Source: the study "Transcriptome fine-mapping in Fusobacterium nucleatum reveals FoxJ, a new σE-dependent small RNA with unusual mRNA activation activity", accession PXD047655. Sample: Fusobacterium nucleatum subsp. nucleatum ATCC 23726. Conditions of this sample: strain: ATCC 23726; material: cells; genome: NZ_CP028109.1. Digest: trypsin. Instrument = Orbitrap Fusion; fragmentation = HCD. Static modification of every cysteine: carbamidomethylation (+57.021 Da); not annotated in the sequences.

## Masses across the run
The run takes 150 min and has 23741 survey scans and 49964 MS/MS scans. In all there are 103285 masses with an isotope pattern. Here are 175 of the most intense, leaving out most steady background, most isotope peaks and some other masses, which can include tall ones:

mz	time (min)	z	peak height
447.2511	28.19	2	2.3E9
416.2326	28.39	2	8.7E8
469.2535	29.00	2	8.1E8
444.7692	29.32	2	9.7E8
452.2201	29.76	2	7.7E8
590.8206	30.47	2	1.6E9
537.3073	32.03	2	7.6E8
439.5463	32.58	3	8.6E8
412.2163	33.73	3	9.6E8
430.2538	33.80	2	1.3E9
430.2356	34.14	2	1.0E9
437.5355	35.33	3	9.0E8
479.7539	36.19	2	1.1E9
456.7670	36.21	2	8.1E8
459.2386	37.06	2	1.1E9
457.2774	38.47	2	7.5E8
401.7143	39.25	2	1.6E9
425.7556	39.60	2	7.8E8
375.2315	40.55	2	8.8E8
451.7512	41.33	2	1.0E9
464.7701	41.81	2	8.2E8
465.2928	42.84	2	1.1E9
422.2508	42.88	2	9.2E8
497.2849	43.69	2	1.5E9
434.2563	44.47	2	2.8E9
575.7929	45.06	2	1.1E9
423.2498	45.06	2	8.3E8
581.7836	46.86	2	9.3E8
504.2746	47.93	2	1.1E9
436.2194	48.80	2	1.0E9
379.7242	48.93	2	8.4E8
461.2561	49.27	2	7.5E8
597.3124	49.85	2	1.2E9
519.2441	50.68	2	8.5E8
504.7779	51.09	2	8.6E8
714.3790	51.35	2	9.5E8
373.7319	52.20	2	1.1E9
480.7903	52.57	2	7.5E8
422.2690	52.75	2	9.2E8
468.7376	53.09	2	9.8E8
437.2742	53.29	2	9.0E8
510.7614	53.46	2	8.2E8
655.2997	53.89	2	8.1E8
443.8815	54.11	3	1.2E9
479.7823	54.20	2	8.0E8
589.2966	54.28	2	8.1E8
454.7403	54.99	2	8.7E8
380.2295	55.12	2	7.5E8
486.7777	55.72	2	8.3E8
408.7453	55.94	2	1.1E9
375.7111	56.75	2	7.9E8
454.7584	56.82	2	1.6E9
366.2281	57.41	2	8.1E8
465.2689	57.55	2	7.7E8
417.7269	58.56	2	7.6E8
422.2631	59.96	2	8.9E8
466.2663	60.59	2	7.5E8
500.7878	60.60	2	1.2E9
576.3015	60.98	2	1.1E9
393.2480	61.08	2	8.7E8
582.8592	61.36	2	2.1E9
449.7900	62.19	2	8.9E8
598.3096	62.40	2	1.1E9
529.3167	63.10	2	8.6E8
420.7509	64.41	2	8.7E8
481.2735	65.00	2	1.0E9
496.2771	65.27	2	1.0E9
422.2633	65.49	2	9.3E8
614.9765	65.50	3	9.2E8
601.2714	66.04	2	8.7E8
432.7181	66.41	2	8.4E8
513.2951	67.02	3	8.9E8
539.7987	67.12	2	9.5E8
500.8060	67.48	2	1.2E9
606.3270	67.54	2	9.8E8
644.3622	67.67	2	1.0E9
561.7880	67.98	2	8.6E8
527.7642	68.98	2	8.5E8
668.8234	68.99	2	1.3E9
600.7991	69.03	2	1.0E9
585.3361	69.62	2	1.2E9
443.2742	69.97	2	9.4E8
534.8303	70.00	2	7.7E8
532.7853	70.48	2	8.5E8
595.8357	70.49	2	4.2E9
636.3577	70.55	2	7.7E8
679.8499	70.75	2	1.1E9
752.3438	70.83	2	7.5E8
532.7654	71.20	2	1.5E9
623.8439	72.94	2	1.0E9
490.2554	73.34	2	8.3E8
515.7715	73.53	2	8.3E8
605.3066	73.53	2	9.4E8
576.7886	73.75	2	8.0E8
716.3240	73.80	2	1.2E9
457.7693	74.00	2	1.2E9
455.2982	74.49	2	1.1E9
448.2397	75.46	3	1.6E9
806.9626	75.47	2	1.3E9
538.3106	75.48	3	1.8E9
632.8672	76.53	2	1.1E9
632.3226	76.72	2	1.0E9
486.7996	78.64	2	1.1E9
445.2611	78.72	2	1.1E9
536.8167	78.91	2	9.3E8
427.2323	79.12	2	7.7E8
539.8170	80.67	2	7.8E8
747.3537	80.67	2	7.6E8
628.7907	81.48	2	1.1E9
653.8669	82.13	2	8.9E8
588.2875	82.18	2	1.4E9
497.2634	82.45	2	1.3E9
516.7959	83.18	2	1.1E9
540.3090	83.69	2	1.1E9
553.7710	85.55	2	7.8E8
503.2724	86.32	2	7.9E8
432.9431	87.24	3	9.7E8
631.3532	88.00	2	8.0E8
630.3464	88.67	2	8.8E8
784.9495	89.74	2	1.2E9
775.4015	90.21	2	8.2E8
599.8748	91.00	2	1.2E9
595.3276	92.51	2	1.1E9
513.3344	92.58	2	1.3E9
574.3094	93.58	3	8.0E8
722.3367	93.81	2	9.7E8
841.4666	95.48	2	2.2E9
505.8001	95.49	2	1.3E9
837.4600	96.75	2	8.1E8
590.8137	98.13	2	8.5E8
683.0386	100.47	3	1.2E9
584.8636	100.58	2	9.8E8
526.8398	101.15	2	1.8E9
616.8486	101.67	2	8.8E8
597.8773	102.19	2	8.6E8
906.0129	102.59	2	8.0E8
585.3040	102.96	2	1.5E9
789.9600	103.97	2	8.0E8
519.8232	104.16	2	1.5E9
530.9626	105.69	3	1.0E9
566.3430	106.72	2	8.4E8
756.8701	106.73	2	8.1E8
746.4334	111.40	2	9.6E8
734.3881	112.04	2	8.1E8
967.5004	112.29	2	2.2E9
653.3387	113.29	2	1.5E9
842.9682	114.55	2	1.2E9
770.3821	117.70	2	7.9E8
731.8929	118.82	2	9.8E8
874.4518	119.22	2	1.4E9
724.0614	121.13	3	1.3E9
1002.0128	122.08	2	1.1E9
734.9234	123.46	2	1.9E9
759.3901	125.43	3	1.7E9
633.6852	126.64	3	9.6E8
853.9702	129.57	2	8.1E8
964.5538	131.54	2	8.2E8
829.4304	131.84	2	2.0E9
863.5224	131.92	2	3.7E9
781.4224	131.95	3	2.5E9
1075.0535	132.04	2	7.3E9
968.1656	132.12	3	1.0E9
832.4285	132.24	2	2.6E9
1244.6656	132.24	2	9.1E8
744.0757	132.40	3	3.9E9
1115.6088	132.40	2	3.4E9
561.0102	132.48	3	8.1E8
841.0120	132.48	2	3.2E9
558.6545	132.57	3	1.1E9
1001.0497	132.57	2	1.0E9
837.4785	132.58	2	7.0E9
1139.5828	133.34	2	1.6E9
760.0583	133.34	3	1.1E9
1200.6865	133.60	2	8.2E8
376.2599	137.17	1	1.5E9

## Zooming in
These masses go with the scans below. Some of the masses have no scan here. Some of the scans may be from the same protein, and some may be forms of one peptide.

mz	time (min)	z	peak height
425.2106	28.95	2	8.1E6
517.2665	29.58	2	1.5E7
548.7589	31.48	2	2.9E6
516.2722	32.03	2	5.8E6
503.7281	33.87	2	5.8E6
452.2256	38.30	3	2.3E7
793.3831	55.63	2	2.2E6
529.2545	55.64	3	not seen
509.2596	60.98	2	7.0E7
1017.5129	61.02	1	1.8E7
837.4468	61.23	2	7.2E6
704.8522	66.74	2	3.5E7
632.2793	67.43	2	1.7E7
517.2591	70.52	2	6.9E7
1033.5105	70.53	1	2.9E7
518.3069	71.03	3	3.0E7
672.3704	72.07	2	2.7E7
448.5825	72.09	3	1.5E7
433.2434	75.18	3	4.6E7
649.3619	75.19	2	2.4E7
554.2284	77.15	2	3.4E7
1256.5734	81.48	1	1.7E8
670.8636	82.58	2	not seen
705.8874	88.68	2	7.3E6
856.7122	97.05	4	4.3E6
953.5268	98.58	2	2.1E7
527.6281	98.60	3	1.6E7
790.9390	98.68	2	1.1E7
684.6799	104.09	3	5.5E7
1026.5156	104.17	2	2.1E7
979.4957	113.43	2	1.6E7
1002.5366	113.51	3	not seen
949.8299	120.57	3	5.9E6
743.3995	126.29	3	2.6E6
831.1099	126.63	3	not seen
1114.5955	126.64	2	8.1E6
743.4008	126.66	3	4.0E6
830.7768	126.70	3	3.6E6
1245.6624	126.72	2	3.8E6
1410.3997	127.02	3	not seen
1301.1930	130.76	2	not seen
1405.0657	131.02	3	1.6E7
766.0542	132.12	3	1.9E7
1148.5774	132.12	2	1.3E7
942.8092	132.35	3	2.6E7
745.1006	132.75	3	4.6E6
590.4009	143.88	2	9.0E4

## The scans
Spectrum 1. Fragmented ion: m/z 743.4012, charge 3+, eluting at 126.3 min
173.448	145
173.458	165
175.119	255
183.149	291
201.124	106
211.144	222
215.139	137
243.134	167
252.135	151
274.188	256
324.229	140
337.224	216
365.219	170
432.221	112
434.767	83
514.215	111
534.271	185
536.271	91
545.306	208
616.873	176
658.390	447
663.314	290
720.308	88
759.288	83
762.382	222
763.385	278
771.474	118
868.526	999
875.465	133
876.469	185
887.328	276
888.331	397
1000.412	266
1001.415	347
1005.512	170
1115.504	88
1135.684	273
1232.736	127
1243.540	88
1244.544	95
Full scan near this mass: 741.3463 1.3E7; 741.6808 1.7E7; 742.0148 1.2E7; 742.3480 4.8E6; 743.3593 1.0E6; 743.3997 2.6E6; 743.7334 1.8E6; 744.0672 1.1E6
Proposed peptide: ISGEMIMAYPPGIPIIIAGER
Assignment confidence: highly likely
From: arginase (cad, D5RE99)
Fragment matches: 175.119 = y1; 432.221 = y4; 545.306 = y5; 658.390 = y6; 771.474 = y7; 868.526 = y8; 434.767 = y8(2+); 1135.684 = y11; 1232.736 = y12; 616.873 = y12(2+); 201.124 = b2; 252.135 = internal PPG; 324.229 = internal IPI; 365.219 = internal PPGI

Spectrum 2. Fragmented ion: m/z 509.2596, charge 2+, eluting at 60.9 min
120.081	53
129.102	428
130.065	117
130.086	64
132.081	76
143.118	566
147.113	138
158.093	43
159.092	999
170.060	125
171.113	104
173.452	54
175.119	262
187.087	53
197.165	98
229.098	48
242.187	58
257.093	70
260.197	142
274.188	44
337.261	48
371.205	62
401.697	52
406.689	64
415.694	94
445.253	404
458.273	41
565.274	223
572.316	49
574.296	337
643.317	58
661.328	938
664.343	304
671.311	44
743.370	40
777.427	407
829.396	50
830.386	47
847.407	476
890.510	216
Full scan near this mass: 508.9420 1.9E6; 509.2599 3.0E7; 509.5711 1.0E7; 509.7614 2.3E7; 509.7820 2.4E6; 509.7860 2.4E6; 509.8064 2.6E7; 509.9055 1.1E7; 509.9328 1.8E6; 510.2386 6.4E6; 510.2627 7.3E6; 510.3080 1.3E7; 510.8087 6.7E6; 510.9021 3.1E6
Proposed peptide: GIWSEGNVR
Assignment confidence: almost certain
From: Thymidylate synthase (thyA, Q8RGP6)
Fragment matches: 175.119 = y1; 274.188 = y2; 445.253 = y4; 574.296 = y5; 661.328 = y6; 847.407 = y7; 171.113 = b2; 158.093 = y1-NH3; 371.205 = y3-NH3; 643.317 = y6-H2O; 829.396 = y7-H2O; 830.386 = y7-NH3; 415.694 = y7-NH3(2+); 143.118 = a2; 159.092 = immonium W
Probably co-isolated: KLIVGGFER, 2+, precursor 509.81. Ions: 242.187 = b2; 565.274 = y5; 664.343 = y6; 777.427 = y7; 890.510 = y8

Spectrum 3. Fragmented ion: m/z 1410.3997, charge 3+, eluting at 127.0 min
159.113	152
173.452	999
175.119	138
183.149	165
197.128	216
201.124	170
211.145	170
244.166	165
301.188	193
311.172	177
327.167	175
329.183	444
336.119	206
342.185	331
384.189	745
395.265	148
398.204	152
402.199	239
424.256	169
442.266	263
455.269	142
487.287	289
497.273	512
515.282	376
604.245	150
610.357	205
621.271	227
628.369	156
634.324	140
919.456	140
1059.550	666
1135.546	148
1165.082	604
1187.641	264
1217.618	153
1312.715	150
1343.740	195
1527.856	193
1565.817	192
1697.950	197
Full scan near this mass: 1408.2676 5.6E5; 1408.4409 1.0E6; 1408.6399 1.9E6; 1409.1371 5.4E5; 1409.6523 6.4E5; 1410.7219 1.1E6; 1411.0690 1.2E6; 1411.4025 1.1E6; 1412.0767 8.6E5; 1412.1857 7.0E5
Proposed peptide: SVSAGIILSGSEPVYM[+15.9949]NPEIDENLGIALGVKPQTVENMLK
Assignment confidence: about even
From: arginase (cad, D5RE99), if the peptide is right
Fragment matches: 634.324 = y5; 1059.550 = y9; 1187.641 = y10; 1343.740 = y12; 1527.856 = y14; 1697.950 = y16; 402.199 = b5; 515.282 = b6; 628.369 = b7; 327.167 = b4-H2O; 384.189 = b5-H2O; 497.273 = b6-H2O; 610.357 = b7-H2O; 159.113 = a2; 487.287 = a6; 197.128 = internal PV; 201.124 = internal LS; 311.172 = internal QTV-H2O; 329.183 = internal QTV; 621.271 = internal PVYM[+15.9949]N

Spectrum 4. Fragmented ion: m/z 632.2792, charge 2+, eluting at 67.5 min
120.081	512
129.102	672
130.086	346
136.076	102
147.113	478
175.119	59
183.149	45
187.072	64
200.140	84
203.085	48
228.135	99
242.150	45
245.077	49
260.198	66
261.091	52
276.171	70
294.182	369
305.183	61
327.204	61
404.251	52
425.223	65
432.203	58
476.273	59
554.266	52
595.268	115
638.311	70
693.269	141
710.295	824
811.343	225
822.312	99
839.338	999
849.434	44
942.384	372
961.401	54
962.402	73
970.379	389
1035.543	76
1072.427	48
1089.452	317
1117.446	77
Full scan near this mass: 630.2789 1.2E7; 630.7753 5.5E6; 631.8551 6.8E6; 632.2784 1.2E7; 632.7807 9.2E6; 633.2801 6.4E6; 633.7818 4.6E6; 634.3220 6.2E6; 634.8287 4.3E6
Proposed peptide: RGMSYDEMFK
Assignment confidence: almost certain
From: arginase (cad, D5RE99)
Fragment matches: 147.113 = y1; 294.182 = y2; 425.223 = y3; 554.266 = y4; 432.203 = b4; 595.268 = b5; 710.295 = b6; 839.338 = b7; 970.379 = b8; 1117.446 = b9; 129.102 = y1-H2O; 130.086 = y1-NH3; 276.171 = y2-H2O; 693.269 = b6-NH3; 822.312 = b7-NH3; 811.343 = a7; 942.384 = a8; 1089.452 = a9; 245.077 = internal DE; 261.091 = internal EM; 120.081 = immonium F; 136.076 = immonium Y

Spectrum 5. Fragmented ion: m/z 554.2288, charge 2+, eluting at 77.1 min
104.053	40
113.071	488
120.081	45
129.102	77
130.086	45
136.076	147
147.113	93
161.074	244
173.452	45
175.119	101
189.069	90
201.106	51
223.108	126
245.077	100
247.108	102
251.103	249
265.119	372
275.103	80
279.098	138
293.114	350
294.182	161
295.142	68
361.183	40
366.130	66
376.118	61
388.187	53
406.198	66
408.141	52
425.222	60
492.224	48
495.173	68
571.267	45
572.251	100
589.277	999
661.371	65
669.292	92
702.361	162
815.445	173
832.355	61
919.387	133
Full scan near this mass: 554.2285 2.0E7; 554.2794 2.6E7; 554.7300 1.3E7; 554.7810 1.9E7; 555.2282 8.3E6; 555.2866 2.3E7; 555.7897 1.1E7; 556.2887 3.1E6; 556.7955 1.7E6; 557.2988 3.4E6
Against scan 4, this peptide measures about 156.10 Da lighter. The peaks in common include scan 4's y1, y2 and y3.
Proposed peptide: GMSYDEMFK
Assignment confidence: almost certain
From: arginase (cad, D5RE99)
Fragment matches: 147.113 = y1; 294.182 = y2; 425.222 = y3; 669.292 = y5; 832.355 = y6; 919.387 = y7; 189.069 = b2; 129.102 = y1-H2O; 130.086 = y1-NH3; 161.074 = a2; 366.130 = internal SYD; 376.118 = internal DEM; 408.141 = internal YDE; 495.173 = internal SYDE; 104.053 = immonium M; 120.081 = immonium F; 136.076 = immonium Y
Probably co-isolated: EYLIPMGER, 2+, precursor 554.28. Ions: 175.119 = y1; 293.114 = b2; 361.183 = y3; 406.198 = b3; 492.224 = y4; 589.277 = y5; 702.361 = y6; 815.445 = y7

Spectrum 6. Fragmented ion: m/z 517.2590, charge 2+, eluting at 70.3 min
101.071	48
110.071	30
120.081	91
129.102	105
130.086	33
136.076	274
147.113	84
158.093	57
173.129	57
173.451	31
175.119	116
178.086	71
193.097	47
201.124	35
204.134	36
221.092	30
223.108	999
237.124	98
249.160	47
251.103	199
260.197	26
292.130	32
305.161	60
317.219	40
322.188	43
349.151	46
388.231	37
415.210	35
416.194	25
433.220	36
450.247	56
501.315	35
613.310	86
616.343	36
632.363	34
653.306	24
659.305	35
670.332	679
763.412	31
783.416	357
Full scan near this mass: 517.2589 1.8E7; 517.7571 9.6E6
Proposed peptide: SYIGYQFR
Assignment confidence: almost certain
From: Thymidylate synthase (thyA, Q8RGP6)
Fragment matches: 175.119 = y1; 322.188 = y2; 450.247 = y3; 613.310 = y4; 670.332 = y5; 783.416 = y6; 251.103 = b2; 158.093 = y1-NH3; 305.161 = y2-NH3; 433.220 = y3-NH3; 653.306 = y5-NH3; 223.108 = a2; 193.097 = internal GY-CO; 221.092 = internal GY; 292.130 = internal YQ; 349.151 = internal GYQ; 101.071 = immonium Q; 120.081 = immonium F; 136.076 = immonium Y

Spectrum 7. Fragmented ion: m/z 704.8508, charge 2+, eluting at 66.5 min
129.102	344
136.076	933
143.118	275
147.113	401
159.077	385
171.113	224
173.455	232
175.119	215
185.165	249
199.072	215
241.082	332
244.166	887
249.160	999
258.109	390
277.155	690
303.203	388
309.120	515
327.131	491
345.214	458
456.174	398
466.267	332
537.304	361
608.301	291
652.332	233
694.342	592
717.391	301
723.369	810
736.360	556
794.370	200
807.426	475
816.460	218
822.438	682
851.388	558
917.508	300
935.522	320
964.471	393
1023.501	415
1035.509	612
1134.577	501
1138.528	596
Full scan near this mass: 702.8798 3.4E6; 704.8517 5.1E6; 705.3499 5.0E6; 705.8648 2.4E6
Proposed peptide: ESQELVADAYGVK
Assignment confidence: almost certain
From: arginase (cad, D5RE99)
Fragment matches: 147.113 = y1; 303.203 = y3; 466.267 = y4; 537.304 = y5; 652.332 = y6; 723.369 = y7; 822.438 = y8; 935.522 = y9; 129.102 = y1-H2O; 917.508 = y9-H2O; 199.072 = b2-H2O; 327.131 = b3-H2O; 456.174 = b4-H2O; 258.109 = internal ADA; 136.076 = immonium Y

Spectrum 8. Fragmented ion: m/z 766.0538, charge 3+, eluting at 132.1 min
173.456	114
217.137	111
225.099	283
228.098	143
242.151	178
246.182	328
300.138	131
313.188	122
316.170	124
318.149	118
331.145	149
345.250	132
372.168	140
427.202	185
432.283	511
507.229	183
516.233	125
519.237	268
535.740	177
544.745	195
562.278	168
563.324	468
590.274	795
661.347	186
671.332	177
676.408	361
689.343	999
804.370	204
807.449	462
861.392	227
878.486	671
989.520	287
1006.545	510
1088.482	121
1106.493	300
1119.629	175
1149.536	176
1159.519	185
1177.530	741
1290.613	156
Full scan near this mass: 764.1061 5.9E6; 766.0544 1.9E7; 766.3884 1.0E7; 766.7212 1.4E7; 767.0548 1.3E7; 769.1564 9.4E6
Proposed peptide: HSFFAVN[+0.9840]GTSGAIQAMIMSVVK
Assignment confidence: almost certain
From: arginase (cad, D5RE99)
Fragment matches: 246.182 = y2; 345.250 = y3; 432.283 = y4; 563.324 = y5; 676.408 = y6; 807.449 = y7; 878.486 = y8; 1006.545 = y9; 1119.629 = y10; 225.099 = b2; 372.168 = b3; 519.237 = b4; 590.274 = b5; 689.343 = b6; 804.370 = b7; 861.392 = b8; 1106.493 = b11; 1177.530 = b12; 1290.613 = b13; 989.520 = y9-NH3; 671.332 = b6-H2O; 516.233 = b10-H2O(2+); 1088.482 = b11-H2O; 544.745 = b11-H2O(2+); 1159.519 = b12-H2O; 562.278 = a5; 661.347 = a6; 1149.536 = a12; 242.151 = internal IQ; 300.138 = internal MSV-H2O; 313.188 = internal AIQ; 316.170 = internal AMI; 318.149 = internal MSV; 331.145 = internal QAM

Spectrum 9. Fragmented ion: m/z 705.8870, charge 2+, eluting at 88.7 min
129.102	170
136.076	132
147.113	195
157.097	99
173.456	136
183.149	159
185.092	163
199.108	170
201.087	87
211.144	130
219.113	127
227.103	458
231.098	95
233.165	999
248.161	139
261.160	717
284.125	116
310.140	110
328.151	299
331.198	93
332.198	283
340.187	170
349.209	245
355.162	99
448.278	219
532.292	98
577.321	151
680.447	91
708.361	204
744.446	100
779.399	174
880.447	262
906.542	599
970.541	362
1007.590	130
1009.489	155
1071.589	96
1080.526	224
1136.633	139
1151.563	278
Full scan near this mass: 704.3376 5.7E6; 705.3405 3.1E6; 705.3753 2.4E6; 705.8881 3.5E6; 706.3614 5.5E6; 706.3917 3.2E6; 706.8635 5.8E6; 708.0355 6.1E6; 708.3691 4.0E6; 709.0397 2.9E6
Proposed peptide: LPETPELVLM[+15.9949]PR
Assignment confidence: highly likely
From: arginase (cad, D5RE99)
Fragment matches: 532.292 = y4; 744.446 = y6; 970.541 = y8; 1071.589 = y9; 211.144 = b2; 340.187 = b3; 680.447 = y6-CH4SO; 906.542 = y8-CH4SO; 1007.590 = y9-CH4SO; 1136.633 = y10-CH4SO; 183.149 = a2
Probably co-isolated: LFAAETAMEVTTK, 2+, precursor 706.36. Ions: 147.113 = y1; 248.161 = y2; 261.160 = b2; 332.198 = b3; 349.209 = y3; 448.278 = y4; 577.321 = y5; 708.361 = y6; 779.399 = y7; 880.447 = y8; 1009.489 = y9; 1080.526 = y10; 1151.563 = y11

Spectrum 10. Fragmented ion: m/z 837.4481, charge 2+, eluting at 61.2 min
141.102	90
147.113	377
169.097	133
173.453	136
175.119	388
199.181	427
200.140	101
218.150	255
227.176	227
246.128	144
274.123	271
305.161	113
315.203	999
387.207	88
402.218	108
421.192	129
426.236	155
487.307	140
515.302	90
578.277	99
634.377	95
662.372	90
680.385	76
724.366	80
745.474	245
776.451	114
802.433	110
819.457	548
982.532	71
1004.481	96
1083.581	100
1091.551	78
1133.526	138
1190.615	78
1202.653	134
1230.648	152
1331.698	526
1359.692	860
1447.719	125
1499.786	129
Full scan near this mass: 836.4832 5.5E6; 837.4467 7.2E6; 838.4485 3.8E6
Proposed peptide: LIEQVNRETFEPAK
Assignment confidence: almost certain
From: Thymidylate synthase (thyA, Q8RGP6)
Fragment matches: 147.113 = y1; 218.150 = y2; 315.203 = y3; 1091.551 = y9; 1190.615 = y10; 1447.719 = y12; 724.366 = y12(2+); 227.176 = b2; 982.532 = b8; 1083.581 = b9; 1230.648 = b10; 1359.692 = b11; 200.140 = y2-H2O; 426.236 = y4-H2O; 199.181 = a2; 1202.653 = a10; 1331.698 = a11; 141.102 = internal PA-CO; 169.097 = internal PA

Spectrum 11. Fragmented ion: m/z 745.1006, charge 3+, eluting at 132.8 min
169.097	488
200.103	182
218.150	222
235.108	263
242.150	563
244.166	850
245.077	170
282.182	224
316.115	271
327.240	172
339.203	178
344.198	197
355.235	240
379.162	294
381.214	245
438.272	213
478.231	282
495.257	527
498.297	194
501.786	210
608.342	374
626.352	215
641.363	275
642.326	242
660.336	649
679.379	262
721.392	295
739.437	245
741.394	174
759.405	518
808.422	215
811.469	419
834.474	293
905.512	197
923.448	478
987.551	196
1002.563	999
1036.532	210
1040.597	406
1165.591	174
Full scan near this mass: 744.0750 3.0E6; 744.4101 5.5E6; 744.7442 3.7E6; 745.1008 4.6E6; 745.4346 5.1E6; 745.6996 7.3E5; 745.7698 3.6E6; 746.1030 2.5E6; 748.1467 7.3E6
Proposed peptide: AGIITSTIFTLIPALGSYAVPK
Assignment confidence: highly likely
From: ABC transporter, permease protein (potB, D5REN7)
Fragment matches: 244.166 = y2; 721.392 = y7; 834.474 = y8; 905.512 = y9; 1002.563 = y10; 501.786 = y10(2+); 242.150 = b3; 355.235 = b4; 438.272 = b5-H2O; 626.352 = b7-H2O; 987.551 = b10-H2O; 327.240 = a4; 282.182 = internal IPA; 339.203 = internal PALG; 379.162 = internal GSYA
Probably co-isolated: IGIASQALGIAAGALDEAINYAK, 3+, precursor 744.07. Ions: 218.150 = y2; 381.214 = y3; 495.257 = y4; 608.342 = y5; 641.363 = b7; 679.379 = y6; 808.422 = y7; 811.469 = b9; 923.448 = y8; 1036.532 = y9

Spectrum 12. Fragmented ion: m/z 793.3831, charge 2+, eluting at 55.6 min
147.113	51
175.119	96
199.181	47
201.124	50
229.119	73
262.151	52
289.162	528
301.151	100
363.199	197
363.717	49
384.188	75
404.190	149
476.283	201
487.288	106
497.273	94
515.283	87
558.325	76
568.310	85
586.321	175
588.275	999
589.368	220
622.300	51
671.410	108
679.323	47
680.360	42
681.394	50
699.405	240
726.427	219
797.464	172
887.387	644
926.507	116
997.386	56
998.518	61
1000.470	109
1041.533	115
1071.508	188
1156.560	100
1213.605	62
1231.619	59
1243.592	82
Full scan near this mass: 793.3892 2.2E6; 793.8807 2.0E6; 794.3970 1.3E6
Proposed peptide: LDNSDDEAHLITSR
Assignment confidence: highly likely
From: Thymidylate synthase (thyA, Q8RGP6)
Fragment matches: 175.119 = y1; 262.151 = y2; 363.199 = y3; 476.283 = y4; 589.368 = y5; 726.427 = y6; 797.464 = y7; 926.507 = y8; 1041.533 = y9; 1156.560 = y10; 1243.592 = y11; 622.300 = y11(2+); 679.323 = y12(2+); 229.119 = b2; 997.386 = b9; 201.124 = a2

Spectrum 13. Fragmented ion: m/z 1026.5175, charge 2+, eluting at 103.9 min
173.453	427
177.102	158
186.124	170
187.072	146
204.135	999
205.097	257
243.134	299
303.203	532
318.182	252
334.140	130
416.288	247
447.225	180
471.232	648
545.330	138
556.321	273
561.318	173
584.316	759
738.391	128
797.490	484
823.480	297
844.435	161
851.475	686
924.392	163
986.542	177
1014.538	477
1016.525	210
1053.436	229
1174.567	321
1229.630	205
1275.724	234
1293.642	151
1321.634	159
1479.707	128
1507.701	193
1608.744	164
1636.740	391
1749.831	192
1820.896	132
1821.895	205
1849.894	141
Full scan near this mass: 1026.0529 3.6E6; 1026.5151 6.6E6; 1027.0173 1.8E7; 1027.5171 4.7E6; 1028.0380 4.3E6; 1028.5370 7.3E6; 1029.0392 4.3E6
Proposed peptide: EANRIPGIYCFGEELVGK
Assignment confidence: almost certain
From: arginase (cad, D5RE99)
Fragment matches: 204.135 = y2; 303.203 = y3; 416.288 = y4; 545.330 = y5; 471.232 = b4; 584.316 = b5; 738.391 = b7; 851.475 = b8; 1014.538 = b9; 1174.567 = b10; 1321.634 = b11; 1507.701 = b13; 1636.740 = b14; 1749.831 = b15; 186.124 = y2-H2O; 556.321 = a5; 823.480 = a8; 986.542 = a9; 1293.642 = a11; 1479.707 = a13; 1608.744 = a14; 177.102 = internal FG-CO; 187.072 = internal GE; 205.097 = internal FG; 243.134 = internal EL; 334.140 = internal FGE

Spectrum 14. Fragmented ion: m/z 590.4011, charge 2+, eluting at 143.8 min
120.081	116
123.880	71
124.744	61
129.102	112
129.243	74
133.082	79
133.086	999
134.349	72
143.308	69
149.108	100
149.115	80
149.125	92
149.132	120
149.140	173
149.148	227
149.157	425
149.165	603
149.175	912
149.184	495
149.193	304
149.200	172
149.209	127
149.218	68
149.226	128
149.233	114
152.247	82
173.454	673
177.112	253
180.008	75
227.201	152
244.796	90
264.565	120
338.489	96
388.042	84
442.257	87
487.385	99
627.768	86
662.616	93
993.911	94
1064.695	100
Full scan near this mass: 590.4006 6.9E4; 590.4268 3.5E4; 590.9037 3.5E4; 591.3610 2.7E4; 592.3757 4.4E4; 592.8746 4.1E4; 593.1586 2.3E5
Proposed peptide: none found

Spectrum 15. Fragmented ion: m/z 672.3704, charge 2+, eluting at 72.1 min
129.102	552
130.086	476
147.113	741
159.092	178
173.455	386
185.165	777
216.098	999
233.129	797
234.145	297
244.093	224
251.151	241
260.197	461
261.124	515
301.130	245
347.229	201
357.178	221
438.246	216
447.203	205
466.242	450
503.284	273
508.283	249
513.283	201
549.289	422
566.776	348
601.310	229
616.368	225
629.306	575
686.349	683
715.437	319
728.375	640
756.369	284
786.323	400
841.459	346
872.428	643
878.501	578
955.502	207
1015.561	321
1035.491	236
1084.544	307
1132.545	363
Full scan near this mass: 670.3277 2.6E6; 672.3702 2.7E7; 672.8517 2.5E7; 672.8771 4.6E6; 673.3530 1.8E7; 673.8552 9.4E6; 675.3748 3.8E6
Proposed peptide: SQLHYVINELK
Assignment confidence: almost certain
From: Thymidylate synthase (thyA, Q8RGP6)
Fragment matches: 147.113 = y1; 260.197 = y2; 503.284 = y4; 616.368 = y5; 715.437 = y6; 878.501 = y7; 1015.561 = y8; 508.283 = y8(2+); 216.098 = b2; 466.242 = b4; 629.306 = b5; 728.375 = b6; 841.459 = b7; 955.502 = b8; 1084.544 = b9; 129.102 = y1-H2O; 130.086 = y1-NH3; 438.246 = a4; 601.310 = a5; 244.093 = internal NE; 251.151 = internal LH; 301.130 = internal HY; 357.178 = internal INE; 513.283 = internal LHYV

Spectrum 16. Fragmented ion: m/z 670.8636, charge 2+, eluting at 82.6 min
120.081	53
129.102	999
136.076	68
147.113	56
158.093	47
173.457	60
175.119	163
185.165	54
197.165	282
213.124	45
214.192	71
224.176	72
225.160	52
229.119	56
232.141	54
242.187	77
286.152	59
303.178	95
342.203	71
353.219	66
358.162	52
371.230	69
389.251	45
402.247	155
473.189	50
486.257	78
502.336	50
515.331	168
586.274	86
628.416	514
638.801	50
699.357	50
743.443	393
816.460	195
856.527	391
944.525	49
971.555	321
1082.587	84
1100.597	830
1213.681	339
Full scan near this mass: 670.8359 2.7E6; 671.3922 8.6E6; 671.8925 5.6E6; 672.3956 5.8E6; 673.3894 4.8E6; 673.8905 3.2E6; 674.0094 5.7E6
Proposed peptide: [-17.0265]-QIATQGQELLTR
Assignment confidence: highly likely
From: arginase (cad, D5RE99)
Fragment matches: 175.119 = y1; 389.251 = y3; 502.336 = y4; 816.460 = y7; 944.525 = y8; 158.093 = y1-NH3
Probably co-isolated: KIEDIDLIVAGR, 2+, precursor 671.39. Ions: 232.141 = y2; 242.187 = b2; 303.178 = y3; 371.230 = b3; 402.247 = y4; 486.257 = b4; 515.331 = y5; 628.416 = y6; 743.443 = y7; 856.527 = y8; 971.555 = y9; 1100.597 = y10; 1213.681 = y11

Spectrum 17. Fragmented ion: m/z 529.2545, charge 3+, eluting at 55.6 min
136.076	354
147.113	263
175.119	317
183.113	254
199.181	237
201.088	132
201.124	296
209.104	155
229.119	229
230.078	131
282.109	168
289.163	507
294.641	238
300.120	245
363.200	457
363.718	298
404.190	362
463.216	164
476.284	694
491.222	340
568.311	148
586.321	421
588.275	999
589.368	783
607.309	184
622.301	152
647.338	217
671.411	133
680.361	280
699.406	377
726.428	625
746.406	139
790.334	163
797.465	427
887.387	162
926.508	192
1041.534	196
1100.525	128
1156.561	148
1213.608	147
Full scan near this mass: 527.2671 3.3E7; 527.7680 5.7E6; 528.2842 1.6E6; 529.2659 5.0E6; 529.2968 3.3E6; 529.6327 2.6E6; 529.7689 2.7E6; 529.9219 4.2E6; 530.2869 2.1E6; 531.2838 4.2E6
The same neutral mass as scan 12, at another charge and at about the same time. Recurring here: scan 12's y4, y5, y6, y7, y8, y9, y10 and y11(2+).
Proposed peptide: LDNSDDEAHLITSR
Assignment confidence: almost certain
From: Thymidylate synthase (thyA, Q8RGP6)
Fragment matches: 175.119 = y1; 363.200 = y3; 476.284 = y4; 589.368 = y5; 726.428 = y6; 363.718 = y6(2+); 797.465 = y7; 926.508 = y8; 1041.534 = y9; 1156.561 = y10; 622.301 = y11(2+); 229.119 = b2; 201.124 = a2; 201.088 = internal EA; 209.104 = internal AH; 230.078 = internal DN

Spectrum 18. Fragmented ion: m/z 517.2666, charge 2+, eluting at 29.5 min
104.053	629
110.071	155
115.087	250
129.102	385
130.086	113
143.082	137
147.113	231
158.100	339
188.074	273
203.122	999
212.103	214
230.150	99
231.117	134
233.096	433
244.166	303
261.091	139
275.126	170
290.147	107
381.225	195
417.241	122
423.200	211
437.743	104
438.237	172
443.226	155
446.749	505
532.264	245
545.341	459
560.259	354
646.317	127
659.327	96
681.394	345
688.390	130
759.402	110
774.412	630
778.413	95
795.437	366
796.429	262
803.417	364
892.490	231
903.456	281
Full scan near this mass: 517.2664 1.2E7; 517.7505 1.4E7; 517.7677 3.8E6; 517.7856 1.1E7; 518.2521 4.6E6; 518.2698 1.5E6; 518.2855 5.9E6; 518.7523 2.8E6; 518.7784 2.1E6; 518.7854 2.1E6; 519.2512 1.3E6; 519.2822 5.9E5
Proposed peptide: MVDGLHHPK
Assignment confidence: almost certain
From: arginase (cad, D5RE99)
Fragment matches: 147.113 = y1; 244.166 = y2; 381.225 = y3; 688.390 = y6; 803.417 = y7; 231.117 = b2; 129.102 = y1-H2O; 130.086 = y1-NH3; 203.122 = a2; 423.200 = internal DGLH; 104.053 = immonium M; 110.071 = immonium H

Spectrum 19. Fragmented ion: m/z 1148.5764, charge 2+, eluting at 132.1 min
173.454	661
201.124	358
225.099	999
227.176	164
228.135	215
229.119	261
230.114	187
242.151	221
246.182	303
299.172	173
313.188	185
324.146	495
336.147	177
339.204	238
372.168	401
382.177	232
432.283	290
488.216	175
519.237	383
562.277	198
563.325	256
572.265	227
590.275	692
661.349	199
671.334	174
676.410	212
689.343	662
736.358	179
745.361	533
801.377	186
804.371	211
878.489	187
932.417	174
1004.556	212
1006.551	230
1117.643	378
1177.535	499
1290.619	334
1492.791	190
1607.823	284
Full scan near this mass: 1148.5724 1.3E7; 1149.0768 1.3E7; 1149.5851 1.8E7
Same neutral mass as scan 8, at another charge and at about the same time. The peaks in common include that scan's b12, b13, y2, y4, y5, y6, y8 and y9.
Proposed peptide: HSFFAVN[+0.9840]GTSGAIQAMIMSVVK
Assignment confidence: almost certain
From: arginase (cad, D5RE99)
Fragment matches: 246.182 = y2; 432.283 = y4; 563.325 = y5; 676.410 = y6; 878.489 = y8; 1006.551 = y9; 1492.791 = y15; 1607.823 = y16; 225.099 = b2; 372.168 = b3; 519.237 = b4; 590.275 = b5; 689.343 = b6; 804.371 = b7; 1177.535 = b12; 1290.619 = b13; 745.361 = b15(2+); 572.265 = b5-H2O; 671.334 = b6-H2O; 736.358 = b15-H2O(2+); 562.277 = a5; 661.349 = a6; 242.151 = internal IQ; 313.188 = internal AIQ; 382.177 = internal SFF

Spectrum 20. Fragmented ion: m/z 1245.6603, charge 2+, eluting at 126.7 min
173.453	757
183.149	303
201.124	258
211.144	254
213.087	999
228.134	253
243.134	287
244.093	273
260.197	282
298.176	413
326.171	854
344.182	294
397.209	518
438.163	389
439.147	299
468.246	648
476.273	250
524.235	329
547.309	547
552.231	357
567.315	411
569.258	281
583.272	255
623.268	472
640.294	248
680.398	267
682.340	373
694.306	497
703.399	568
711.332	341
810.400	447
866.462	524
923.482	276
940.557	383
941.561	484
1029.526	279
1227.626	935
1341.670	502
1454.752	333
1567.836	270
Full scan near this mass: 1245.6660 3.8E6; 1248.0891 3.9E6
Proposed peptide: QDPDIAAVLIINPTYYGVATDIK
Assignment confidence: almost certain
From: arginase (cad, D5RE99)
Fragment matches: 260.197 = y2; 476.273 = y4; 547.309 = y5; 703.399 = y7; 866.462 = y8; 1029.526 = y9; 1227.626 = y11; 1341.670 = y12; 1454.752 = y13; 1567.836 = y14; 244.093 = b2; 569.258 = b5; 640.294 = b6; 711.332 = b7; 810.400 = b8; 923.482 = b9; 438.163 = b4-H2O; 439.147 = b4-NH3; 552.231 = b5-NH3; 623.268 = b6-NH3; 694.306 = b7-NH3; 213.087 = internal DP; 228.134 = internal IN; 326.171 = internal PDI; 397.209 = internal PDIA; 468.246 = internal PDIAA; 567.315 = internal PDIAAV

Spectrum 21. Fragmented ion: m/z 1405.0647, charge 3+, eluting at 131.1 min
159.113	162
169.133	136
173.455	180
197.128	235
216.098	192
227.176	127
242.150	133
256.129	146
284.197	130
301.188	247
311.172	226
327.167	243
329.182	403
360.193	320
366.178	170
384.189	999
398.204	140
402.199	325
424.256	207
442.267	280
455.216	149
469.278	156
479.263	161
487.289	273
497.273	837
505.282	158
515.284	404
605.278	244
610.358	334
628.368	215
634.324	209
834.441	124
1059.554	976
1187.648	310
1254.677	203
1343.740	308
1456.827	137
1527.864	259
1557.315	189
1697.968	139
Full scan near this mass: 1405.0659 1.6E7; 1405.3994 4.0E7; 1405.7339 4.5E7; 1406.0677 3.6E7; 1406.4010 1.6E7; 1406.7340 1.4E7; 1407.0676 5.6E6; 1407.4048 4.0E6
Proposed peptide: SVSAGIILSGSEPVYMNPEIDENLGIALGVKPQTVENMLK
Assignment confidence: highly likely
From: arginase (cad, D5RE99)
Fragment matches: 505.282 = y4; 634.324 = y5; 834.441 = y7; 1059.554 = y9; 1187.648 = y10; 1343.740 = y12; 1456.827 = y13; 1527.864 = y14; 1697.968 = y16; 1254.677 = y23(2+); 402.199 = b5; 515.284 = b6; 628.368 = b7; 256.129 = b3-H2O; 327.167 = b4-H2O; 384.189 = b5-H2O; 497.273 = b6-H2O; 610.358 = b7-H2O; 159.113 = a2; 487.289 = a6; 169.133 = internal PV-CO; 197.128 = internal PV; 216.098 = internal SAG; 227.176 = internal II; 242.150 = internal AGI; 284.197 = internal GII; 311.172 = internal QTV-H2O; 329.182 = internal QTV; 360.193 = internal PVY; 455.216 = internal PEID; 605.278 = internal PVYMN

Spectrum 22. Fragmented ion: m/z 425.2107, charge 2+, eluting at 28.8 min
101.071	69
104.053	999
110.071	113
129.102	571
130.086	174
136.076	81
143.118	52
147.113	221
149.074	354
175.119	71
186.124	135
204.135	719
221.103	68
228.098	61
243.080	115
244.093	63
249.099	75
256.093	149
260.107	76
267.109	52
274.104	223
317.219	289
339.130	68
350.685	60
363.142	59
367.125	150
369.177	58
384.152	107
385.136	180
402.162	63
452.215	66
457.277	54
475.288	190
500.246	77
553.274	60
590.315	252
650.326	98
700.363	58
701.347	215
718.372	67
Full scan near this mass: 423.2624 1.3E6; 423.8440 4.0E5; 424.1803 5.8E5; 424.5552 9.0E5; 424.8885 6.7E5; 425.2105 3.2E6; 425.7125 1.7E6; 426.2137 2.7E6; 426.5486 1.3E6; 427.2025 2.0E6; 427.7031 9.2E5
Proposed peptide: MQDGTIGK
Assignment confidence: almost certain
From: Thymidylate synthase (thyA, Q8RGP6)
Fragment matches: 147.113 = y1; 204.135 = y2; 317.219 = y3; 475.288 = y5; 590.315 = y6; 718.372 = y7; 260.107 = b2; 129.102 = y1-H2O; 130.086 = y1-NH3; 186.124 = y2-H2O; 457.277 = y5-H2O; 700.363 = y7-H2O; 701.347 = y7-NH3; 350.685 = y7-H2O(2+); 243.080 = b2-NH3; 244.093 = internal QD; 256.093 = internal DGT-H2O; 274.104 = internal DGT; 402.162 = internal QDGT; 101.071 = immonium Q; 104.053 = immonium M

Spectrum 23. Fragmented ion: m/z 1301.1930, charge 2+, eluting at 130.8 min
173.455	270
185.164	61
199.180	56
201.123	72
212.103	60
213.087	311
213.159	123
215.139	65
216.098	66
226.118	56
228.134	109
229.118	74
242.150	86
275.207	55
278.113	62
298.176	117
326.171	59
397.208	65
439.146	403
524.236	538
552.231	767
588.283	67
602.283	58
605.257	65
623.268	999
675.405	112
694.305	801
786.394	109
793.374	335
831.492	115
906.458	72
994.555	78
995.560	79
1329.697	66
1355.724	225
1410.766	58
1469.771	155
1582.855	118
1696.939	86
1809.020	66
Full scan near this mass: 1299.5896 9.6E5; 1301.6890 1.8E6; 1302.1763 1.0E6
Proposed peptide: [-17.0265]-QDPDIAAVLIINPTYYGVATDIKK
Assignment confidence: almost certain
From: arginase (cad, D5RE99)
Fragment matches: 275.207 = y2; 675.405 = y6; 831.492 = y8; 994.555 = y9; 1355.724 = y12; 1469.771 = y13; 1582.855 = y14; 1809.020 = y16; 439.146 = b4; 552.231 = b5; 623.268 = b6; 694.305 = b7; 793.374 = b8; 906.458 = b9; 605.257 = b6-H2O; 524.236 = a5; 185.164 = internal VL-CO; 201.123 = internal DI-CO; 212.103 = internal NP; 213.087 = internal DP; 213.159 = internal VL; 228.134 = internal IN; 229.118 = internal DI; 242.150 = internal AAV; 326.171 = internal PDI; 397.208 = internal PDIA; 995.560 = y9+i

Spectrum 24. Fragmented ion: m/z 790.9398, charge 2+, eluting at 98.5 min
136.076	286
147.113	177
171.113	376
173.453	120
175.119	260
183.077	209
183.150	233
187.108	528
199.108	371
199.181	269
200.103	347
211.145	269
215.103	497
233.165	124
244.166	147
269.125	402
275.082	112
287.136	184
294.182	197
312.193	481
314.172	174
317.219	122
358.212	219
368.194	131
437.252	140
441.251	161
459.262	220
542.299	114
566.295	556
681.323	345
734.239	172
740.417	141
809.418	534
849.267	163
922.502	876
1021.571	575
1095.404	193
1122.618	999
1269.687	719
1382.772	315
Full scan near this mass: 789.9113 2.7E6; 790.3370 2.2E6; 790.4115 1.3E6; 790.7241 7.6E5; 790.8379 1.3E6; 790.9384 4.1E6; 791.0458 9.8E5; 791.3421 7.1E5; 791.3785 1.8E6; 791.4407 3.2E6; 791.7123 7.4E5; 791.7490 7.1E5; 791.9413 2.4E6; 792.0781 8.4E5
Proposed peptide: TPLFTVLKDEYVR
Assignment confidence: almost certain
From: arginase (cad, D5RE99)
Fragment matches: 175.119 = y1; 437.252 = y3; 566.295 = y4; 681.323 = y5; 809.418 = y6; 922.502 = y7; 1021.571 = y8; 1122.618 = y9; 1269.687 = y10; 1382.772 = y11; 740.417 = y12(2+); 199.108 = b2; 312.193 = b3; 459.262 = b4; 294.182 = b3-H2O; 441.251 = b4-H2O; 542.299 = b5-H2O; 171.113 = a2; 183.150 = internal PL-CO; 211.145 = internal PL; 358.212 = internal PLF; 136.076 = immonium Y

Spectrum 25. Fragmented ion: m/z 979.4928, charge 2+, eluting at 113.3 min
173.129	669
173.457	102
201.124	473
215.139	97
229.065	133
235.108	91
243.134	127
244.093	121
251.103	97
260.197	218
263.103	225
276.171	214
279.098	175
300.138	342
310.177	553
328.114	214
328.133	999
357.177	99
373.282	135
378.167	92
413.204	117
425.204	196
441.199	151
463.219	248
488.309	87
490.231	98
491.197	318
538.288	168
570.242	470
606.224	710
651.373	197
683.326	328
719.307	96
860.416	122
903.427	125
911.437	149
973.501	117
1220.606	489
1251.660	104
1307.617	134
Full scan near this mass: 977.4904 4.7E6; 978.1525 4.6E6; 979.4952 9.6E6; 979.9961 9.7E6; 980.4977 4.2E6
Proposed peptide: SIFDFKPDDIEIIDYK
Assignment confidence: about even
Alternatives: SIFDFKPDDIEILDYK (about even)
These differ only by I and L, which have the same mass.
From: Thymidylate synthase (thyA, Q8RGP6)
Fragment matches (top candidate): 310.177 = y2; 425.204 = y3; 538.288 = y4; 651.373 = y5; 1220.606 = y10; 201.124 = b2; 463.219 = b4; 1307.617 = b11; 173.129 = a2; 328.114 = internal PDD; 441.199 = internal PDDI; 570.242 = internal PDDIE; 683.326 = internal PDDIEI

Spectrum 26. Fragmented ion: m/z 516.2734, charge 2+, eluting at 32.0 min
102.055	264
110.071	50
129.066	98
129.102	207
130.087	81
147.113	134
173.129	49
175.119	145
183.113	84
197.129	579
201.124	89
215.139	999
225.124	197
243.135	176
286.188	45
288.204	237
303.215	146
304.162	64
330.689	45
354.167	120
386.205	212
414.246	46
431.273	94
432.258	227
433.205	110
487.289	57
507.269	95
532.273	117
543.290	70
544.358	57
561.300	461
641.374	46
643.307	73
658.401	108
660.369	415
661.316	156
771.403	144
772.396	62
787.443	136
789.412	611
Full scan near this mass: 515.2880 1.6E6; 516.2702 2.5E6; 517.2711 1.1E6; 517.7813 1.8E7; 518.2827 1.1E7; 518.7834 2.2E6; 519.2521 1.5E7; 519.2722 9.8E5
Proposed peptide: EIEVEERK
Assignment confidence: almost certain
From: arginase (cad, D5RE99)
Fragment matches: 147.113 = y1; 303.215 = y2; 432.258 = y3; 561.300 = y4; 660.369 = y5; 330.689 = y5(2+); 789.412 = y6; 243.135 = b2; 129.102 = y1-H2O; 130.087 = y1-NH3; 286.188 = y2-NH3; 414.246 = y3-H2O; 543.290 = y4-H2O; 771.403 = y6-H2O; 386.205 = y6-H2O(2+); 225.124 = b2-H2O; 354.167 = b3-H2O; 102.055 = a1; 215.139 = a2; 507.269 = p-H2O(2+)

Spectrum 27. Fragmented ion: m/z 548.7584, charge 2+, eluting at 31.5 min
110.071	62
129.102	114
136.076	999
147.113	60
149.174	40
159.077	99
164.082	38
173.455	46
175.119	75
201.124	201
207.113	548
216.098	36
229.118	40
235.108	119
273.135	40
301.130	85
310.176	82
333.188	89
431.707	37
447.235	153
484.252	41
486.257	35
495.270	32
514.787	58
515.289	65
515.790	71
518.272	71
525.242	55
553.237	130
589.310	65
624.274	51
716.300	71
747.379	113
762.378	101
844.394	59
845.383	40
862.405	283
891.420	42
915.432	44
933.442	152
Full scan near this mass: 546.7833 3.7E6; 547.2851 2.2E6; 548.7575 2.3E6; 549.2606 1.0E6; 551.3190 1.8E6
Proposed peptide: YADGTAAHYK
Assignment confidence: almost certain
From: Thymidylate synthase (thyA, Q8RGP6)
Fragment matches: 147.113 = y1; 310.176 = y2; 447.235 = y3; 518.272 = y4; 589.310 = y5; 747.379 = y7; 862.405 = y8; 431.707 = y8(2+); 933.442 = y9; 235.108 = b2; 129.102 = y1-H2O; 844.394 = y8-H2O; 845.383 = y8-NH3; 915.432 = y9-H2O; 207.113 = a2; 159.077 = internal GT; 273.135 = internal HY-CO; 301.130 = internal HY; 110.071 = immonium H; 136.076 = immonium Y

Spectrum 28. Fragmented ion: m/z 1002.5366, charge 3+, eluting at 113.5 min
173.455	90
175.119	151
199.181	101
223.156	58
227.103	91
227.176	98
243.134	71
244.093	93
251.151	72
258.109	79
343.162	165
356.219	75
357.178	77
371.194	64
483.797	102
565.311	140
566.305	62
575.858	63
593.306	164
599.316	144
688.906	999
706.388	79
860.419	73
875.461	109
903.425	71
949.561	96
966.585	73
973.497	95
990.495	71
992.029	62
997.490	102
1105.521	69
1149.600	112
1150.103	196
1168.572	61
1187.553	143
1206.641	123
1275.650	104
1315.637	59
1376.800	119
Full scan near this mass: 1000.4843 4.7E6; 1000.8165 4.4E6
Proposed peptide: IDNLHISIDMNVFDPEIAPGVSVPVRR at M+2
Assignment confidence: highly likely
From: arginase (cad, D5RE99)
Fragment matches: 175.119 = y1; 966.585 = y9; 483.797 = y9(2+); 575.858 = y11(2+); 1376.800 = y13; 688.906 = y13(2+); 992.029 = y18(2+); 1149.600 = y21(2+); 343.162 = b3; 593.306 = b5; 706.388 = b6; 949.561 = y9-NH3; 565.311 = a5; 223.156 = internal LH-CO; 227.103 = internal PE; 243.134 = internal EI; 251.151 = internal LH; 1150.103 = y21(2+)+i

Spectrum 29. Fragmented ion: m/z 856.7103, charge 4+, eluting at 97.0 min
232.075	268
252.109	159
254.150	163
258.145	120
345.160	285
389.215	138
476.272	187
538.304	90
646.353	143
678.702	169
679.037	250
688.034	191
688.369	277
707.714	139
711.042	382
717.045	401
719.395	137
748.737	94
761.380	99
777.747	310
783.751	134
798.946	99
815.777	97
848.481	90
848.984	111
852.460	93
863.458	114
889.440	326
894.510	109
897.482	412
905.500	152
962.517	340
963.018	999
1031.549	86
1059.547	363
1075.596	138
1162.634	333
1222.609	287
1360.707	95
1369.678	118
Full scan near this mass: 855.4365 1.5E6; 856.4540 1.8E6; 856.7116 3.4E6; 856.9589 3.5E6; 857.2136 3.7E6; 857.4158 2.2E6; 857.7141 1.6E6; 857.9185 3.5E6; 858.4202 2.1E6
Proposed peptide: RVNEAVIDGYRPILVGGDHSISLGSVSGVSLEK
Assignment confidence: highly likely
From: arginase (cad, D5RE99)
Fragment matches: 476.272 = y4; 719.395 = y7; 905.500 = y9; 962.517 = y10; 1075.596 = y11; 538.304 = y11(2+); 1162.634 = y12; 897.482 = b8; 798.946 = b14(2+); 848.481 = b15(2+); 963.018 = b18(2+); 1031.549 = b19(2+); 688.034 = b19(3+); 717.045 = b20(3+); 783.751 = b22(3+); 258.145 = y2-H2O; 852.460 = p-NH3(4+); 688.369 = b19(3+)+i; 848.984 = b15(2+)+i
Probably co-isolated: ACLFYGLGADGTVGANK, 2+, precursor 857.42. Ions: 232.075 = b2; 345.160 = b3; 389.215 = y4; 646.353 = y7; 761.380 = y8; 889.440 = y10; 1059.547 = y12; 1222.609 = y13; 1369.678 = y14

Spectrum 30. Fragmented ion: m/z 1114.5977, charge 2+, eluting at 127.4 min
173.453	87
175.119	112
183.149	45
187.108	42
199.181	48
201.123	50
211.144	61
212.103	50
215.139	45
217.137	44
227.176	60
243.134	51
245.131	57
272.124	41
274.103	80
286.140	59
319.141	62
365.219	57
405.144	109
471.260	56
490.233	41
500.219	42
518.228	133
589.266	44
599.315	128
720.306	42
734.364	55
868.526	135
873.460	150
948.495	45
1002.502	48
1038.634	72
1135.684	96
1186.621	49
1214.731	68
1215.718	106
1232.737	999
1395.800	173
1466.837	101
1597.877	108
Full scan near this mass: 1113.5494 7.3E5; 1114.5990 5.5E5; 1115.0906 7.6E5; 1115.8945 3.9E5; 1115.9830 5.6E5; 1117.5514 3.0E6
Same neutral mass as scan 1, in a different charge state. Recurring here: scan 1's b2, y1, y8, y11 and y12.
Proposed peptide: ISGEMIMAYPPGIPIIIAGER
Assignment confidence: almost certain
From: arginase (cad, D5RE99)
Fragment matches: 175.119 = y1; 868.526 = y8; 1038.634 = y10; 1135.684 = y11; 1232.737 = y12; 1395.800 = y13; 1466.837 = y14; 1597.877 = y15; 201.123 = b2; 518.228 = b5; 1214.731 = y12-H2O; 1215.718 = y12-NH3; 500.219 = b5-H2O; 490.233 = a5; 183.149 = internal IP-CO; 199.181 = internal II-CO; 211.144 = internal IP; 217.137 = internal MI-CO; 227.176 = internal II; 245.131 = internal MI; 274.103 = internal SGE; 365.219 = internal PPGI; 405.144 = internal SGEM

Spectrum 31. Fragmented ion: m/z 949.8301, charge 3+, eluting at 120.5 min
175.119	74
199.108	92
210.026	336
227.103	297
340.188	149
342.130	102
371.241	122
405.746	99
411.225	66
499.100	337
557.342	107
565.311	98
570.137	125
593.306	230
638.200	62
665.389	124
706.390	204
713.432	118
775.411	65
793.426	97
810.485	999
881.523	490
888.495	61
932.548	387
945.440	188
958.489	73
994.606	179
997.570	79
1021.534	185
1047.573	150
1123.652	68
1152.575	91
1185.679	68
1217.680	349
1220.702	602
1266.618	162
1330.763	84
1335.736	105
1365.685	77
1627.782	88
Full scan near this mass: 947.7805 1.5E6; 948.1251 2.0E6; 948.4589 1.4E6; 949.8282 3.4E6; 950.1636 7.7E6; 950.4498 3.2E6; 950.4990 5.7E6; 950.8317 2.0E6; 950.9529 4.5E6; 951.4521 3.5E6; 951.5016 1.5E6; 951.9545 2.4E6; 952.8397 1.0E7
Proposed peptide: IDNLHISIDMNVFDPEIAPGVSVPVR
Assignment confidence: almost certain
From: arginase (cad, D5RE99)
Fragment matches: 175.119 = y1; 371.241 = y3; 557.342 = y5; 713.432 = y7; 810.485 = y8; 405.746 = y8(2+); 881.523 = y9; 994.606 = y10; 1123.652 = y11; 1220.702 = y12; 1335.736 = y13; 593.306 = b5; 706.390 = b6; 793.426 = b7; 1021.534 = b9; 1152.575 = b10; 1266.618 = b11; 1365.685 = b12; 1627.782 = b14; 775.411 = b7-H2O; 888.495 = b8-H2O; 565.311 = a5; 199.108 = internal PE-CO; 227.103 = internal PE; 340.188 = internal PEI; 342.130 = internal DPE; 411.225 = internal PEIA

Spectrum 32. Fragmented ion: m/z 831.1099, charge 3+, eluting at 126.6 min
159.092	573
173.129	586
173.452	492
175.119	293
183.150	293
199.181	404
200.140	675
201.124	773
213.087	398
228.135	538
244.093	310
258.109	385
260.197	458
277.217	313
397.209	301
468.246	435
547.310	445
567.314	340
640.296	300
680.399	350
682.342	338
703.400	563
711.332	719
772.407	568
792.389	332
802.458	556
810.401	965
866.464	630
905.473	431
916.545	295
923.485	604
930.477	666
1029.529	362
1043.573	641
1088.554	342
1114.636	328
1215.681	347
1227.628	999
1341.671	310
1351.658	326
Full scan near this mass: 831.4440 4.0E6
Proposed peptide: QDPDIAAVLIINPTYYGVATDIK at M+1
Assignment confidence: almost certain
From: arginase (cad, D5RE99)
Fragment matches: 260.197 = y2; 547.310 = y5; 703.400 = y7; 866.464 = y8; 1029.529 = y9; 1227.628 = y11; 1341.671 = y12; 244.093 = b2; 640.296 = b6; 711.332 = b7; 810.401 = b8; 923.485 = b9; 792.389 = b8-H2O; 905.473 = b9-H2O; 228.135 = internal GVA; 397.209 = internal PDIA; 468.246 = internal PDIAA; 567.314 = internal PDIAAV

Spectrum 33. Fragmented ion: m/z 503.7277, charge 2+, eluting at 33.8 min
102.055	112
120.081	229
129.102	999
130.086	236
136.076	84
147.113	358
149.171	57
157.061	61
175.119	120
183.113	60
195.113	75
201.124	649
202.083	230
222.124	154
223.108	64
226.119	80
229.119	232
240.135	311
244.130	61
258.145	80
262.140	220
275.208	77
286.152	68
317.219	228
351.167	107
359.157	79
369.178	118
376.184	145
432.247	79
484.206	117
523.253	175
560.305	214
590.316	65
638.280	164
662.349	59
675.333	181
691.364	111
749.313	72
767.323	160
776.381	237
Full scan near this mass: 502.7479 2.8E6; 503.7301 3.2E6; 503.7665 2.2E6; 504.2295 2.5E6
Proposed peptide: [-17.0265]-QKEDFNDK
Assignment confidence: almost certain
From: arginase (cad, D5RE99)
Fragment matches: 147.113 = y1; 262.140 = y2; 376.184 = y3; 523.253 = y4; 638.280 = y5; 767.323 = y6; 240.135 = b2; 369.178 = b3; 484.206 = b4; 129.102 = y1-H2O; 130.086 = y1-NH3; 244.130 = y2-H2O; 359.157 = y3-NH3; 749.313 = y6-H2O; 222.124 = b2-H2O; 223.108 = b2-NH3; 351.167 = b3-H2O; 102.055 = immonium E; 120.081 = immonium F

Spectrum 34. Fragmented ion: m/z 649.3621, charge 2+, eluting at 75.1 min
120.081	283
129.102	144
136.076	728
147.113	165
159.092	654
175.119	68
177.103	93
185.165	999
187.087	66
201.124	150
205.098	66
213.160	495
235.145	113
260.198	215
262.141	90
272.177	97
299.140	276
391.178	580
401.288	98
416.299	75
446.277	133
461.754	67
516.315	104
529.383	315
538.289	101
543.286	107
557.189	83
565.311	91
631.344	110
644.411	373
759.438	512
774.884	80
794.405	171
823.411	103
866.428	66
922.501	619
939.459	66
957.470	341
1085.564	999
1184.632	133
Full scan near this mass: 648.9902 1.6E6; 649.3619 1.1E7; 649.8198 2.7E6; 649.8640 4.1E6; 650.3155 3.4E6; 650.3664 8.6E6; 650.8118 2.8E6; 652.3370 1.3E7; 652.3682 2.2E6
Proposed peptide: IVYYDDILRK
Assignment confidence: almost certain
From: arginase (cad, D5RE99)
Fragment matches: 147.113 = y1; 416.299 = y3; 529.383 = y4; 644.411 = y5; 759.438 = y6; 922.501 = y7; 461.754 = y7(2+); 1085.564 = y8; 543.286 = y8(2+); 1184.632 = y9; 213.160 = b2; 129.102 = y1-H2O; 185.165 = a2; 557.189 = internal YYDD; 136.076 = immonium Y

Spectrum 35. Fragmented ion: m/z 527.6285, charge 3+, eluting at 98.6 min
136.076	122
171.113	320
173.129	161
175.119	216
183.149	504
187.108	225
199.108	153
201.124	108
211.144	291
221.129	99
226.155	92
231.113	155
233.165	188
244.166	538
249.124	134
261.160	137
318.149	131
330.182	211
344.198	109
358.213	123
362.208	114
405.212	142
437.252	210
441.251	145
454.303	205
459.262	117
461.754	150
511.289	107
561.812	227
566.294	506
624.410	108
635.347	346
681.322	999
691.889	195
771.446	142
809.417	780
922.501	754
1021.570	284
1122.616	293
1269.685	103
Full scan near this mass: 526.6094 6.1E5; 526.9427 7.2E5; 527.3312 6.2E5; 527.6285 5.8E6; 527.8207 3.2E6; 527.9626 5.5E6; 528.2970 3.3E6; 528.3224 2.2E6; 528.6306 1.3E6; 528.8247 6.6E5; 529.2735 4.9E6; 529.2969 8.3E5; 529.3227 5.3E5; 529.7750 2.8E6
The same neutral mass as scan 24, in a different charge state and at about the same time. Shared peaks include that scan's y3, y4, y5, y6, y7, y8, y9 and y10.
Proposed peptide: TPLFTVLKDEYVR
Assignment confidence: almost certain
From: arginase (cad, D5RE99)
Fragment matches: 175.119 = y1; 437.252 = y3; 566.294 = y4; 681.322 = y5; 809.417 = y6; 405.212 = y6(2+); 922.501 = y7; 461.754 = y7(2+); 1021.570 = y8; 511.289 = y8(2+); 1122.616 = y9; 561.812 = y9(2+); 1269.685 = y10; 635.347 = y10(2+); 691.889 = y11(2+); 199.108 = b2; 459.262 = b4; 441.251 = b4-H2O; 171.113 = a2; 173.129 = internal TV-CO; 183.149 = internal PL-CO; 201.124 = internal TV; 211.144 = internal PL; 221.129 = internal FT-CO; 231.113 = internal FT-H2O; 233.165 = internal LF-CO; 249.124 = internal FT; 261.160 = internal LF; 344.198 = internal LFT-H2O; 358.213 = internal PLF; 362.208 = internal LFT; 136.076 = immonium Y

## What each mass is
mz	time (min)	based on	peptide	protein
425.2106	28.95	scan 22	MQDGTIGK	thyA
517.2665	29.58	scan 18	MVDGLHHPK	cad
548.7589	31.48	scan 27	YADGTAAHYK	thyA
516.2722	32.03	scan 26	EIEVEERK	cad
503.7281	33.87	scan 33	[-17.0265]-QKEDFNDK	cad
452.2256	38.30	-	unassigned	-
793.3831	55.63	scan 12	LDNSDDEAHLITSR	thyA
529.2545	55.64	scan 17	LDNSDDEAHLITSR	thyA
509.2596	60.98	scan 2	GIWSEGNVR	thyA
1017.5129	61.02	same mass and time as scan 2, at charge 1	GIWSEGNVR	thyA
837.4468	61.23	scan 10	LIEQVNRETFEPAK	thyA
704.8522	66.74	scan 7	ESQELVADAYGVK	cad
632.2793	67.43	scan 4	RGMSYDEMFK	cad
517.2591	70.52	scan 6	SYIGYQFR	thyA
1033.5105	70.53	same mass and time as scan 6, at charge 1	SYIGYQFR	thyA
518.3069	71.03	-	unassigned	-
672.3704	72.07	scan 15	SQLHYVINELK	thyA
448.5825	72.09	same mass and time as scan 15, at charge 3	SQLHYVINELK	thyA
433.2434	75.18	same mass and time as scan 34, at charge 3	IVYYDDILRK	cad
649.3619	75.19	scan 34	IVYYDDILRK	cad
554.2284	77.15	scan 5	GMSYDEMFK	cad
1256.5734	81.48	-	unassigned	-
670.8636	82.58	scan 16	[-17.0265]-QIATQGQELLTR	cad
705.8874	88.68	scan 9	LPETPELVLM[+15.9949]PR	cad
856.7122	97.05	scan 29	RVNEAVIDGYRPILVGGDHSISLGSVSGVSLEK	cad
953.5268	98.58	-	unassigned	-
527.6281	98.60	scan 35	TPLFTVLKDEYVR	cad
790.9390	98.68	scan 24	TPLFTVLKDEYVR	cad
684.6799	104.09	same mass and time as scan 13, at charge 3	EANRIPGIYCFGEELVGK	cad
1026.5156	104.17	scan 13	EANRIPGIYCFGEELVGK	cad
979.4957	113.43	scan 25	SIFDFKPDDIEIIDYK (I or L uncertain)	thyA
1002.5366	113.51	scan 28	IDNLHISIDMNVFDPEIAPGVSVPVRR at M+2	cad
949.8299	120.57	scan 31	IDNLHISIDMNVFDPEIAPGVSVPVR	cad
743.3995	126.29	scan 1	ISGEMIMAYPPGIPIIIAGER	cad
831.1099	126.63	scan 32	QDPDIAAVLIINPTYYGVATDIK at M+1	cad
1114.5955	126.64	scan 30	ISGEMIMAYPPGIPIIIAGER	cad
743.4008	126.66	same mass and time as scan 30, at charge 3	ISGEMIMAYPPGIPIIIAGER	cad
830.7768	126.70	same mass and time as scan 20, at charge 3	QDPDIAAVLIINPTYYGVATDIK	cad
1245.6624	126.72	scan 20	QDPDIAAVLIINPTYYGVATDIK	cad
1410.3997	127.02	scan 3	SVSAGIILSGSEPVYM[+15.9949]NPEIDENLGIALGVKPQTVENMLK (uncertain)	cad, if the peptide is right
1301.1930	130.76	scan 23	[-17.0265]-QDPDIAAVLIINPTYYGVATDIKK	cad
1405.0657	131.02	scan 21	SVSAGIILSGSEPVYMNPEIDENLGIALGVKPQTVENMLK	cad
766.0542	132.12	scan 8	HSFFAVN[+0.9840]GTSGAIQAMIMSVVK	cad
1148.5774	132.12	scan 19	HSFFAVN[+0.9840]GTSGAIQAMIMSVVK	cad
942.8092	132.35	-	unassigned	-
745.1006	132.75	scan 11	AGIITSTIFTLIPALGSYAVPK	potB
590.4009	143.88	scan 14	unassigned	-

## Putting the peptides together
- Scans 1, 4, 5, 7, 8, 9, 13, 16, 18, 19, 20, 21, 23, 24, 26, 28, 29, 30, 31, 32, 33, 34 and 35: 19 peptides of arginase (cad, D5RE99). These scans cover residues 9-21, 60-68, 73-107, 121-184, 279-290, 301-318, 404-415, 434-454, 544-551, 569-601, 663-670, 679-688 and 703-738 of its 783 residues. Scan 3 may belong here too.
- Scans 2, 6, 10, 12, 15, 17, 22, 25 and 27: 8 peptides of Thymidylate synthase (thyA, Q8RGP6). These scans cover residues 20-28, 31-62, 100-107, 122-132, 228-241 and 249-264 of its 275 residues.